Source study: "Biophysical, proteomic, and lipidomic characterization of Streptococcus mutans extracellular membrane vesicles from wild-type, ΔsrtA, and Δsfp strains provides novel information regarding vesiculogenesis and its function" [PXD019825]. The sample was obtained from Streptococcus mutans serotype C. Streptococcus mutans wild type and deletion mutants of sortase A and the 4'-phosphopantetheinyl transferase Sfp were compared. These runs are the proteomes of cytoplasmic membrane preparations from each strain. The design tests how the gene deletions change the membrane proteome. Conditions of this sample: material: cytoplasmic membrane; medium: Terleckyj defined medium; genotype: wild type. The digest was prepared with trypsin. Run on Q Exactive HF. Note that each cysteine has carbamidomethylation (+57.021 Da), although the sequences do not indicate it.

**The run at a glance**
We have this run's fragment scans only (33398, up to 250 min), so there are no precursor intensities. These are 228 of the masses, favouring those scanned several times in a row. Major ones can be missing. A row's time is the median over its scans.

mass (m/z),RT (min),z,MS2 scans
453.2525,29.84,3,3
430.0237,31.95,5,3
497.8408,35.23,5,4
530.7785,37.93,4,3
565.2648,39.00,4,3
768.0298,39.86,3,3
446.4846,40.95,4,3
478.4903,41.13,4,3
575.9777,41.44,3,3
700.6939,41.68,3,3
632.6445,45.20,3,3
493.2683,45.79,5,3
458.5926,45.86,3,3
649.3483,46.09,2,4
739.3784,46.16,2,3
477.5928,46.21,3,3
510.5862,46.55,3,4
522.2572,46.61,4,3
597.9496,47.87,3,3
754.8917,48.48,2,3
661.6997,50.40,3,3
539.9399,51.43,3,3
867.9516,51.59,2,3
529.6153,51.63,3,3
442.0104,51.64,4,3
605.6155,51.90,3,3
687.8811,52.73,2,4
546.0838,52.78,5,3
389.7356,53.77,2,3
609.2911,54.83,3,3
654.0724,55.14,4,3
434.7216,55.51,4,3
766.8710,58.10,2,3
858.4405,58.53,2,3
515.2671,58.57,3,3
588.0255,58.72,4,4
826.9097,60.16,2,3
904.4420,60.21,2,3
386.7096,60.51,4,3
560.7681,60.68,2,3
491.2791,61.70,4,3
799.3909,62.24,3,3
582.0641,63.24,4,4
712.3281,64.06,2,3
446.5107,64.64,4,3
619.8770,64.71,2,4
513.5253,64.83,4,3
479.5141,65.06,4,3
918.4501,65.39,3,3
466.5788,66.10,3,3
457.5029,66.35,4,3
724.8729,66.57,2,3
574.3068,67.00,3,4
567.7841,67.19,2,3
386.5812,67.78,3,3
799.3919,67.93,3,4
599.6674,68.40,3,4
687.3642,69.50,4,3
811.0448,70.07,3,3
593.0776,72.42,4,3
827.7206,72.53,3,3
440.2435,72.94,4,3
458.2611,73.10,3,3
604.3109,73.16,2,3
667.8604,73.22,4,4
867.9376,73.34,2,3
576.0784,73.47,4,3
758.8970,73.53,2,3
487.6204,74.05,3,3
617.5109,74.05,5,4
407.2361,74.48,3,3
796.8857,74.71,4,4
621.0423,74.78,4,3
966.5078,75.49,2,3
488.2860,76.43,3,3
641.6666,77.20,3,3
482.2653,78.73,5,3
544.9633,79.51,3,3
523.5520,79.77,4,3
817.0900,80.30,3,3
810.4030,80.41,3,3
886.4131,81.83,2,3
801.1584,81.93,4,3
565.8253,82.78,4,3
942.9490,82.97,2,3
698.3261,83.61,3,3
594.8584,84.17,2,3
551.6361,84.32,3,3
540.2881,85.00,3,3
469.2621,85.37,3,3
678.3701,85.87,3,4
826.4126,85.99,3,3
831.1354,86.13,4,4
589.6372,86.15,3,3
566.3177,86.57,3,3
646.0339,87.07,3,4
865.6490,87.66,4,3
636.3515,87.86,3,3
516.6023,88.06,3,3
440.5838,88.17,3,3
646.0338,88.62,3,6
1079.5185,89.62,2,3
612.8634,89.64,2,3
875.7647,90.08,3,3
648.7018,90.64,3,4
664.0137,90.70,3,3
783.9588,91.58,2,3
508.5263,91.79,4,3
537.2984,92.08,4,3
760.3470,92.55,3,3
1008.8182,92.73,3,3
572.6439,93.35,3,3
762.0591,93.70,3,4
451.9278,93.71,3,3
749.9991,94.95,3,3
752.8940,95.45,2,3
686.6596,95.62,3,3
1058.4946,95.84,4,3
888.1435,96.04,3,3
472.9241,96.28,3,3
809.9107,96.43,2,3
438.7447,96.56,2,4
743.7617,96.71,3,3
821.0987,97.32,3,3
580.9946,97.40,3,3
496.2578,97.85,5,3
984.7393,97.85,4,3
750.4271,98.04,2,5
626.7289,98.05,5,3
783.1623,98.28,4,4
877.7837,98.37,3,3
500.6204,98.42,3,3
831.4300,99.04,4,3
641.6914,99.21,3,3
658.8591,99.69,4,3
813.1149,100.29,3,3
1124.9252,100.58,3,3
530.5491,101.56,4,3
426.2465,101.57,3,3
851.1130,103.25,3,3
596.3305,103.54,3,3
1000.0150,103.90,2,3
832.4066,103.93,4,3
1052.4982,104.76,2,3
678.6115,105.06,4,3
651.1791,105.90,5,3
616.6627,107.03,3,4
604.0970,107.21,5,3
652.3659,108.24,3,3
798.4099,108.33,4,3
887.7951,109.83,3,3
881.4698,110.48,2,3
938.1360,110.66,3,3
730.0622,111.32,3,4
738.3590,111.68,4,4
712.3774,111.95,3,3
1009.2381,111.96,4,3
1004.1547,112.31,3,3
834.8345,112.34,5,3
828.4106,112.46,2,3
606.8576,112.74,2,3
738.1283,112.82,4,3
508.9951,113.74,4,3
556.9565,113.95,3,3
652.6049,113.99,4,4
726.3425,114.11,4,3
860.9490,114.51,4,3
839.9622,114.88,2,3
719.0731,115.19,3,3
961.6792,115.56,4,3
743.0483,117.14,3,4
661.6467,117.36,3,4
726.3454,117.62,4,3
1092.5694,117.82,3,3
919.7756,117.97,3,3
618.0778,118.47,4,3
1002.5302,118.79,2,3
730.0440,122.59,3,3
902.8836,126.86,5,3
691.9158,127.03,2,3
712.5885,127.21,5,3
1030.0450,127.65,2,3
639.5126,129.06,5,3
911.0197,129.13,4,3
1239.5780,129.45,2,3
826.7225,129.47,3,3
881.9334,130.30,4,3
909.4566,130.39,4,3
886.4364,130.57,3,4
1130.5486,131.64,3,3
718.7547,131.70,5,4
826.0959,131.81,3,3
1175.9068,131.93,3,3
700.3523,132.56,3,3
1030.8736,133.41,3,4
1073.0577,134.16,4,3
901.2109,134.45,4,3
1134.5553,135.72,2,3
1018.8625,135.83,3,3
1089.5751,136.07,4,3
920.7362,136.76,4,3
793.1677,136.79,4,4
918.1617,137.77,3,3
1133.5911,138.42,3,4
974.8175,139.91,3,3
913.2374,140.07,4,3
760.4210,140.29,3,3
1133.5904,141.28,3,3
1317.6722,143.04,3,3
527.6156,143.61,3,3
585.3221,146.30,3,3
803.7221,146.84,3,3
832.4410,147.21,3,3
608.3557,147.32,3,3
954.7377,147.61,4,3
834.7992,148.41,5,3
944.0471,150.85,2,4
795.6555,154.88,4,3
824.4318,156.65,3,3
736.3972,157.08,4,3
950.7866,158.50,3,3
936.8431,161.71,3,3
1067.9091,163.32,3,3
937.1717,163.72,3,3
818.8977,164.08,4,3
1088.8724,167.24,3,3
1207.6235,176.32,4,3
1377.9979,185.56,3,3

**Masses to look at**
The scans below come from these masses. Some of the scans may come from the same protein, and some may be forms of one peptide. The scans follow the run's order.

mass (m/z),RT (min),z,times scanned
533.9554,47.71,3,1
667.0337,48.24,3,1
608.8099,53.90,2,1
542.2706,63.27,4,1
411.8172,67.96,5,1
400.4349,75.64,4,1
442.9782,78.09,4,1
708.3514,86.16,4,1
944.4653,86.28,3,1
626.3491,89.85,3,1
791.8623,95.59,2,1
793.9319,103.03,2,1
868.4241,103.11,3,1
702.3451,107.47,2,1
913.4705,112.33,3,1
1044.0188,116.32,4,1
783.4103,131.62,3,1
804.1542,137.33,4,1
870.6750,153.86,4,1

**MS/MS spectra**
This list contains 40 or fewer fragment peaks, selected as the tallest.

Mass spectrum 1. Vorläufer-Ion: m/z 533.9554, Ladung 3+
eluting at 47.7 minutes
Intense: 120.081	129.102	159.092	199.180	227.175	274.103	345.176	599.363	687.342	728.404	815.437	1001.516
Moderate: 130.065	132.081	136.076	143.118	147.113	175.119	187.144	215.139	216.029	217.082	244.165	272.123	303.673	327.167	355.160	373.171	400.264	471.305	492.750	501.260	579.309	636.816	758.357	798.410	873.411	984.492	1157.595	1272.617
Annotation: 147.113 y1 +K; 244.165 y2 +P; 400.264 y3 +R; 471.305 y4 +A; 599.363 y5 +Q; 728.404 y6 +E; 815.437 y7 +S; 1001.516 y8 +W; 501.260 y8^2; 1157.595 y10 +GV; 579.309 y10^2; 1272.617 y11 +D; 636.816 y11^2; 687.342 y12^2 +T; 227.175 b2 +IL; 129.102 y1-18; 798.410 y7-17; 984.492 y8-17; 492.750 y8-17^2; 199.180 a2; 187.144 int(LT-28); 215.139 int(LT); 217.082 int(TD); 272.123 int(DGV); 274.103 int(TDG); 373.171 int(TDGV); 159.092 imm(W)
Putative peptide: ILTDGVWSEQARPK
Estimated confidence: very high
Could also be: none

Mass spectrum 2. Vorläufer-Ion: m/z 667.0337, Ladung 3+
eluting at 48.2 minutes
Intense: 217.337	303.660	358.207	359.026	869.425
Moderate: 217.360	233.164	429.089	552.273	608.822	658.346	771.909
Annotation: 358.207 y3 +PNK; 869.425 b7; 552.273 b9^2 +PH; 608.822 b10^2 +L; 658.346 b11^2 +V; 771.909 b13^2 +LN
Putative peptide: REPVVCQPHLVLNVPNK
Estimated confidence: high
Could also be: none

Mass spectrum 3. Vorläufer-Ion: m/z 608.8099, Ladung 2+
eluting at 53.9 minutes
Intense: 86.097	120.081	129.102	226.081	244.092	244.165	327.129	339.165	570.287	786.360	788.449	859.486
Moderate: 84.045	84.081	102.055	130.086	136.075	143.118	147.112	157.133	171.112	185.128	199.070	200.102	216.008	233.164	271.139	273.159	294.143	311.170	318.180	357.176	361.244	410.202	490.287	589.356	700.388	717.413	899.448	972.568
Annotation: 147.112 y1 +K; 244.165 y2 +P; 570.287 y5 +PND; 786.360 y7 +SE; 899.448 y8 +L; 171.112 b2 +GL; 318.180 b3 +F; 129.102 y1-18; 130.086 y1-17; 143.118 a2; 327.129 int(PND); 84.045 imm(E-18); 84.081 imm(K-17); 86.097 imm(L/I); 102.055 imm(E); 120.081 imm(F)
Putative peptide: GLFLSEPNDPK
Estimated confidence: high
Could also be: none
Probably mixed in: ENLAAQVETLK, 2+, precursor 608.33. Ions: 244.092 b2; 357.176 b3; 361.244 y3; 490.287 y4; 589.356 y5; 717.413 y6; 788.449 y7; 859.486 y8; 972.568 y9

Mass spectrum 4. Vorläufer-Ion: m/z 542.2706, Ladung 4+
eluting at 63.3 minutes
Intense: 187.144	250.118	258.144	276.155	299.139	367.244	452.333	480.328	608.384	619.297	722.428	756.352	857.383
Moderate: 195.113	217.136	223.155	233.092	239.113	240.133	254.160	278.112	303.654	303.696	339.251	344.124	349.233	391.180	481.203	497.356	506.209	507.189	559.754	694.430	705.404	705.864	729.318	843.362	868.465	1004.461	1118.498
Annotation: 276.155 y2 +EK; 391.180 y3 +D; 506.209 y4 +D; 619.297 y5 +I; 756.352 y6 +H; 857.383 y7 +T; 1004.461 y8 +F; 1118.498 y9 +N; 559.754 y9^2; 254.160 b2 +RP; 367.244 b3 +L; 480.328 b4 +I; 608.384 b5 +Q; 722.428 b6 +N; 705.864 b11^2; 258.144 y2-18; 349.233 b3-18; 705.404 b6-17; 868.465 b7-17; 339.251 a3; 452.333 a4; 694.430 a6; 239.113 int(TH); 250.118 int(NY-28); 278.112 int(NY); 481.203 int(HIDD)
Putative peptide: RPLIQNYYNFTHIDDEK
Estimated confidence: very high
Could also be: none

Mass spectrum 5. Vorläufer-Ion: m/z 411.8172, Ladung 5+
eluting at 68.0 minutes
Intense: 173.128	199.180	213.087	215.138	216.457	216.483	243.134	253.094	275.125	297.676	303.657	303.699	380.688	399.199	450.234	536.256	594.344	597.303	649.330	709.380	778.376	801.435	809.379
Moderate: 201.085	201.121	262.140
Annotation: 262.140 y2 +DK; 399.199 y3 +H; 536.256 y4 +H; 778.376 y6 +EL; 450.234 b4; 597.303 b5 +F; 809.379 b7 +PD; 380.688 y6-18^2
Putative peptide: ASKYFPDLEIIELHHDK
Estimated confidence: very high
Could also be: none

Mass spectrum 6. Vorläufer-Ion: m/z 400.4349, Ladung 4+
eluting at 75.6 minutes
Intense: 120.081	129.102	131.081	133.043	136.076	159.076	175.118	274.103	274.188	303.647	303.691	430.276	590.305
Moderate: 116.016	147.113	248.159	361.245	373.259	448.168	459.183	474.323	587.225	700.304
Annotation: 175.118 y1 +R; 274.188 y2 +V; 373.259 y3 +V; 120.081 imm(F)
Putative peptide: MIDDGIGFDM(ox)DVVR
Estimated confidence: low
Could also be: M(ox)IDDGIGFDMDVVR, very low

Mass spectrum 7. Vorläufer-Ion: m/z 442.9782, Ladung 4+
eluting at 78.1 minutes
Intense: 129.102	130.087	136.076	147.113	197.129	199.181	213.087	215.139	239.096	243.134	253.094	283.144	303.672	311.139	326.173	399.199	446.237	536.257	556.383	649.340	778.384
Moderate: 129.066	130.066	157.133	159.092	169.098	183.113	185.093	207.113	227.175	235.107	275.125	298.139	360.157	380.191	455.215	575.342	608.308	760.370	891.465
Compared with scan 5, the neutral mass is about 286.17 Da lighter. The peaks in common include scan 5's y3, y4 and y6. Shifted by that mass: that scan's b5 to 311.139 (b2 here).
Annotation: 147.113 y1 +K; 399.199 y3 +HD; 536.257 y4 +H; 649.340 y5 +L; 778.384 y6 +E; 891.465 y7 +I; 446.237 y7^2; 311.139 b2 +YF; 129.102 y1-18; 130.087 y1-17; 760.370 y6-18; 283.144 a2; 185.093 int(PD-28); 199.181 int(II-28); 213.087 int(PD); 215.139 int(LE-28); 227.175 int(II); 243.134 int(LE); 253.094 int(HD); 275.125 int(HH); 326.173 int(PDL); 360.157 int(FPD); 380.191 int(ELH); 455.215 int(PDLE); 136.076 imm(Y)
Putative peptide: YFPDLEIIELHHDK
Estimated confidence: very high
Could also be: none

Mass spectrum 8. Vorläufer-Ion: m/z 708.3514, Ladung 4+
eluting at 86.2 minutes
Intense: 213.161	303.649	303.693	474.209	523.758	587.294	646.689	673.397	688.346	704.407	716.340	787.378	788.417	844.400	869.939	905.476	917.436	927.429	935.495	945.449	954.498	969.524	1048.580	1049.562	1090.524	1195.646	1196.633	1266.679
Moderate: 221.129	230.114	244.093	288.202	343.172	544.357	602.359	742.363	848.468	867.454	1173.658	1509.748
Annotation: 544.357 y4; 673.397 y5 +E; 788.417 y6 +D; 935.495 y7 +F; 1048.580 y8 +L; 1195.646 y9 +F; 1266.679 y10 +A; 1509.748 y12 +DQ; 869.939 y14^2 +TQ; 343.172 b3 +ARD; 474.209 b4 +M; 587.294 b5 +I; 716.340 b6 +E; 787.378 b7 +A; 844.400 b8 +G; 945.449 b9 +T; 927.429 b9-18; 688.346 a6; 230.114 int(TQ); 244.093 int(QD)
Putative peptide: ARDMIEAGTFTQDQAFLFDEQIRK
Estimated confidence: very high
Could also be: none

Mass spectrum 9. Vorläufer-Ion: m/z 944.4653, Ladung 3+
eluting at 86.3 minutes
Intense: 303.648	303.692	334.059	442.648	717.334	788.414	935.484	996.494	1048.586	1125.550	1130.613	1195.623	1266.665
Annotation: 788.414 y6; 935.484 y7 +F; 1048.586 y8 +L; 1266.665 y10 +AF
Putative peptide: ARDMIEAGTFTQDQAFLFDEQIRK selected as M+1
Estimated confidence: low
Could also be: none

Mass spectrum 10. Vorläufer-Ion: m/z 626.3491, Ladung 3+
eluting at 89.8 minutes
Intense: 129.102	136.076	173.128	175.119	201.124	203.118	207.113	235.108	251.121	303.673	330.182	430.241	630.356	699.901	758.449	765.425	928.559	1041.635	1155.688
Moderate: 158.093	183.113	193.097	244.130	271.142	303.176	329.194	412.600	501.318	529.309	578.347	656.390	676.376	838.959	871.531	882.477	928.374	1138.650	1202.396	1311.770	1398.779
Annotation: 175.119 y1 +R; 303.176 y2 +Q; 501.318 y4 +VV; 630.356 y5 +E; 758.449 y6 +K; 871.531 y7 +I; 928.559 y8 +G; 1041.635 y9 +L; 1155.688 y10 +N; 578.347 y10^2; 1311.770 y12 +GV; 656.390 y12^2; 1398.779 y13 +S; 699.901 y13^2; 765.425 y14^2 +M; 838.959 y15^2 +F; 882.477 y16^2 +S; 201.124 b2 +IS; 158.093 y1-17; 1138.650 y10-17; 183.113 b2-18; 330.182 b3-18; 173.128 a2; 207.113 int(SF-28); 235.108 int(SF); 244.130 int(SGV); 271.142 int(GVN)
Putative peptide: ISFMSGVNLGIKEVVQR
Estimated confidence: very high
Could also be: none

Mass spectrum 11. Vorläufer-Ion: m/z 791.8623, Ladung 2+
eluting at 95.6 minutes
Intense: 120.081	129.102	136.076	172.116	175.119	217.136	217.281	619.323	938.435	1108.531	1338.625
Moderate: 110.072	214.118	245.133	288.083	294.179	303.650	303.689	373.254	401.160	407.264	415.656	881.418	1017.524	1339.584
Annotation: 175.119 y1 +R; 373.254 y3 +VV; 619.323 y5 +MD; 881.418 y7 +FD; 938.435 y8 +G; 1108.531 y10 +GI; 1338.625 y12 +DD; 245.133 b2 +MI; 217.136 a2; 288.083 int(DDG); 120.081 imm(F)
Putative peptide: MIDDGIGFDMDVVR
Estimated confidence: very high
Could also be: none

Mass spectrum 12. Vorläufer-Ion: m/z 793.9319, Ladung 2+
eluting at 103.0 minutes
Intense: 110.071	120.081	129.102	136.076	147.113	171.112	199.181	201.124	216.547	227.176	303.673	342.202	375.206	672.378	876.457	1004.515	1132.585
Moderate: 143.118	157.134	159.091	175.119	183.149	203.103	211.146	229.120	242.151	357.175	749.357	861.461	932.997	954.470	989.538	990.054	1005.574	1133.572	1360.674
Annotation: 147.113 y1 +K; 375.206 y3 +PM; 672.378 y6 +PSL; 876.457 y8 +GF; 1004.515 y10 +GA; 1132.585 y12 +GA; 1360.674 y14 +DI; 227.176 b2 +LL; 342.202 b3 +D; 129.102 y1-18; 199.181 a2; 143.118 int(IG-28); 171.112 int(IG); 183.149 int(LP-28); 201.124 int(SL); 211.146 int(LP); 229.120 int(LD); 242.151 int(IGA); 357.175 int(DIGA); 120.081 imm(F)
Putative peptide: LLDIGAGAGFPSLPMK
Estimated confidence: very high
Could also be: none

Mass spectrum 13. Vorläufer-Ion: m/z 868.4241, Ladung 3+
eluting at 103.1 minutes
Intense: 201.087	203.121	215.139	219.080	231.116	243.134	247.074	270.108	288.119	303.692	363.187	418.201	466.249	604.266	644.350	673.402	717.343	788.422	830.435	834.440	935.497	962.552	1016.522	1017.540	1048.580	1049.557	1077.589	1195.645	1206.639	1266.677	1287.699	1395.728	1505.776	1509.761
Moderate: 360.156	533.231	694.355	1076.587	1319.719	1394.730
Against scan 8, the neutral mass is about 227.13 Da lighter. The peaks in common include scan 8's y5, y6, y7, y8, y9, y10 and y12.
Annotation: 673.402 y5; 788.422 y6 +D; 935.497 y7 +F; 1048.580 y8 +L; 1195.645 y9 +F; 1266.677 y10 +A; 1394.730 y11 +Q; 1509.761 y12 +D; 247.074 b2 +DM; 360.156 b3 +I; 219.080 a2; 1395.728 y11 isotope
Putative peptide: DMIEAGTFTQDQAFLFDEQIRK
Estimated confidence: high
Could also be: none

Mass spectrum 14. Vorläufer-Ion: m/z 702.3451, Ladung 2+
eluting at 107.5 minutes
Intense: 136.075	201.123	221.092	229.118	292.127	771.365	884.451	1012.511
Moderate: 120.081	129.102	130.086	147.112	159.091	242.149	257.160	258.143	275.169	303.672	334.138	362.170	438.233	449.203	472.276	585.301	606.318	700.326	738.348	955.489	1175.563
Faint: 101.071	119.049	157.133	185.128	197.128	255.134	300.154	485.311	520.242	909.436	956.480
Annotation: 147.112 y1 +K; 275.169 y2 +Q; 438.233 y3 +Y; 585.301 y4 +F; 700.326 y5 +D; 771.365 y6 +A; 884.451 y7 +L; 955.489 y8 +A; 1012.511 y9 +G; 1175.563 y10 +Y; 229.118 b2 +DL; 449.203 b4 +YG; 520.242 b5 +A; 129.102 y1-18; 130.086 y1-17; 257.160 y2-18; 258.143 y2-17; 201.123 a2; 157.133 int(AL-28); 185.128 int(AL); 221.092 int(YG); 242.149 int(GAL); 292.127 int(YQ); 300.154 int(LAD); 334.138 int(ADF); 101.071 imm(Q); 120.081 imm(F); 136.075 imm(Y)
Putative peptide: DLYGALADFYQK
Estimated confidence: very high
Could also be: none

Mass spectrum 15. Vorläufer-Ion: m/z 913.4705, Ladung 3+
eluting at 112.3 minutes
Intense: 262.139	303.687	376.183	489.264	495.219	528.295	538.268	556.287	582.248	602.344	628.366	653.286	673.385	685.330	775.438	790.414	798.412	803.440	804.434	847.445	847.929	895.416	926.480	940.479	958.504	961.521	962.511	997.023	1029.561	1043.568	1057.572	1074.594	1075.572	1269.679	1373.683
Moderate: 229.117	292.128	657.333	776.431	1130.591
Annotation: 262.139 y2 +DK; 376.183 y3 +N; 489.264 y4 +L; 602.344 y5 +I; 673.385 y6 +A; 1029.561 y9 +NEL; 1130.591 y10 +T; 1373.683 y12 +DQ; 628.366 b6; 775.438 b7 +F; 961.521 b8 +W; 1074.594 b9 +I; 1057.572 b9-17
Putative peptide: SAIKEVFWIYQDQTNELAILNDK
Estimated confidence: very high
Could also be: none

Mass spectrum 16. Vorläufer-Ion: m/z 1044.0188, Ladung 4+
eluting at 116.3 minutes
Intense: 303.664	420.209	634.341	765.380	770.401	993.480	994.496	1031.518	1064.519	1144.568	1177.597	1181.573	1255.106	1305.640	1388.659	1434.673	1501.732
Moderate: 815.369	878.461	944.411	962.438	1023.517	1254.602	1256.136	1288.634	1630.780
Annotation: 420.209 y4; 634.341 y6 +TL; 765.380 y7 +M; 878.461 y8 +L; 993.480 y9 +D; 1064.519 y10 +A; 1177.597 y11 +I; 815.369 b7; 962.438 b8 +F; 1023.517 b18^2; 1181.573 b22^2; 1255.106 b23^2 +F; 1305.640 b24^2 +T; 1288.634 y12-17; 944.411 b8-18; 1144.568 b21-17^2
Putative peptide: VAYENTHFALEN(deam)GFRPVVGTTGFTQEQIADLMTLSADK selected as M+1
Estimated confidence: high
Could also be: none

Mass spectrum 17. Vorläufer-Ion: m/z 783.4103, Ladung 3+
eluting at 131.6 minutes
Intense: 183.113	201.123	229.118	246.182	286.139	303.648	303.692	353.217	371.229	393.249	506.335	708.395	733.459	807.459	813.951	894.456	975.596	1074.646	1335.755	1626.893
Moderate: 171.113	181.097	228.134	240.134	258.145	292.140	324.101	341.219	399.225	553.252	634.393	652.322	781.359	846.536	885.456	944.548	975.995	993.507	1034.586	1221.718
Annotation: 246.182 y2 +VK; 393.249 y3 +F; 506.335 y4 +L; 634.393 y5 +Q; 733.459 y6 +V; 846.536 y7 +I; 975.596 y8 +E; 1074.646 y9 +V; 1221.718 y10 +F; 1335.755 y11 +N; 1626.893 y14 +PGH; 813.951 y14^2; 229.118 b2 +LD; 286.139 b3 +G; 399.225 b4 +I; 885.456 y15-17^2; 201.123 a2; 258.145 a3; 371.229 a4; 171.113 int(GI); 228.134 int(VQ); 292.140 int(PGH); 324.101 int(YC); 341.219 int(IVQ); 553.252 int(PGHNF); 652.322 int(PGHNFV)
Putative peptide: LDGIYCPGHNFVEIVQLFVK
Estimated confidence: very high
Could also be: none

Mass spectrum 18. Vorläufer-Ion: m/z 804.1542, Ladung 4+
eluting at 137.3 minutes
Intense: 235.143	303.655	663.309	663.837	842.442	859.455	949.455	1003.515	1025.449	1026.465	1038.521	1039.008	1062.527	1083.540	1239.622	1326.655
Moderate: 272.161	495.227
Annotation: 859.455 y7; 1083.540 y9 +SH; 1239.622 y11 +GV; 1326.655 y12 +S; 663.837 y12^2; 842.442 y15^2 +MIL; 1038.521 y19^2; 1025.449 b9; 663.309 b6-18
Putative peptide: DLHDTVSQELFASSMILSGVSHNLDQLEK
Estimated confidence: high
Could also be: none

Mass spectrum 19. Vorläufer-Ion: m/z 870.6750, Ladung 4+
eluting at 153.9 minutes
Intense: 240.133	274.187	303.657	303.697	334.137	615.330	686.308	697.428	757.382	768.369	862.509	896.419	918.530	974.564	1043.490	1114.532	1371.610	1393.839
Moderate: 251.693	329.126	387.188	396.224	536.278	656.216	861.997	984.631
Annotation: 274.187 y2 +VR; 536.278 y4 +FD; 768.369 y6 +TM; 896.419 y7 +Q; 1043.490 y8 +F; 1114.532 y9 +A; 1371.610 y11 +PC; 686.308 y11^2; 396.224 b4-18; 329.126 int(PCA)
Putative peptide: NVISLWDYEAFEKTEGLLPCAFQTMFDVR
Estimated confidence: high
Could also be: none

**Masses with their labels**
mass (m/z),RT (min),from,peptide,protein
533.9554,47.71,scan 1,ILTDGVWSEQARPK,thyA
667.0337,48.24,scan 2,REPVVCQPHLVLNVPNK,thyA
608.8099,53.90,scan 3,GLFLSEPNDPK,Protease (Q8DUX5)
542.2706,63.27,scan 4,RPLIQNYYNFTHIDDEK,Protease (Q8DUX5)
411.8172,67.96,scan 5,ASKYFPDLEIIELHHDK,dapB
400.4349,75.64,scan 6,MIDDGIGFDM(ox)DVVR (only a guess),"Sensor histidine kinase (A0AAX1K0T8), if the peptide is right"
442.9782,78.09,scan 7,YFPDLEIIELHHDK,dapB
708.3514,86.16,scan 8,ARDMIEAGTFTQDQAFLFDEQIRK,Protease (Q8DUX5)
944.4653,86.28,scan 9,ARDMIEAGTFTQDQAFLFDEQIRK selected as M+1 (uncertain),"Protease (Q8DUX5), if the peptide is right"
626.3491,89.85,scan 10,ISFMSGVNLGIKEVVQR,dapB
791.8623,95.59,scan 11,MIDDGIGFDMDVVR,Sensor histidine kinase (A0AAX1K0T8)
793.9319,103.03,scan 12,LLDIGAGAGFPSLPMK,rsmG
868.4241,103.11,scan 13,DMIEAGTFTQDQAFLFDEQIRK,Protease (Q8DUX5)
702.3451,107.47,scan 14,DLYGALADFYQK,Cysteine hydrolase (A0AAX1K2K7)
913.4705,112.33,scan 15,SAIKEVFWIYQDQTNELAILNDK,thyA
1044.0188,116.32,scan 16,VAYENTHFALEN(deam)GFRPVVGTTGFTQEQIADLMTLSADK selected as M+1,dapB
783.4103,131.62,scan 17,LDGIYCPGHNFVEIVQLFVK,Protease (Q8DUX5)
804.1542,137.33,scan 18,DLHDTVSQELFASSMILSGVSHNLDQLEK,Sensor histidine kinase (A0AAX1K0T8)
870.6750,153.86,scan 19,NVISLWDYEAFEKTEGLLPCAFQTMFDVR,a variant or close relative of thyA

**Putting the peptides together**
- Scans 1, 2, 15 and 19: 4 peptides of Thymidylate synthase (thyA, Q8DUI4) or of its close relatives.
- Scans 3, 4, 8, 13 and 17: 5 peptides of Protease (SMU_759, Q8DUX5). These scans cover residues 174-190, 195-205 and 244-287 of its 308 residues. Scan 9 may belong here too.
- Scans 5, 7, 10 and 16: 4 peptides of 4-hydroxy-tetrahydrodipicolinate reductase (dapB, Q8DUL9). These scans cover residues 71-108, 132-148 and 228-244 of its 255 residues.
- Scans 11 and 18: 2 peptides of Sensor histidine kinase (IGS65_005490, A0AAX1K0T8). These scans cover residues 139-167 and 276-289 of its 334 residues. Scan 6 may belong here too.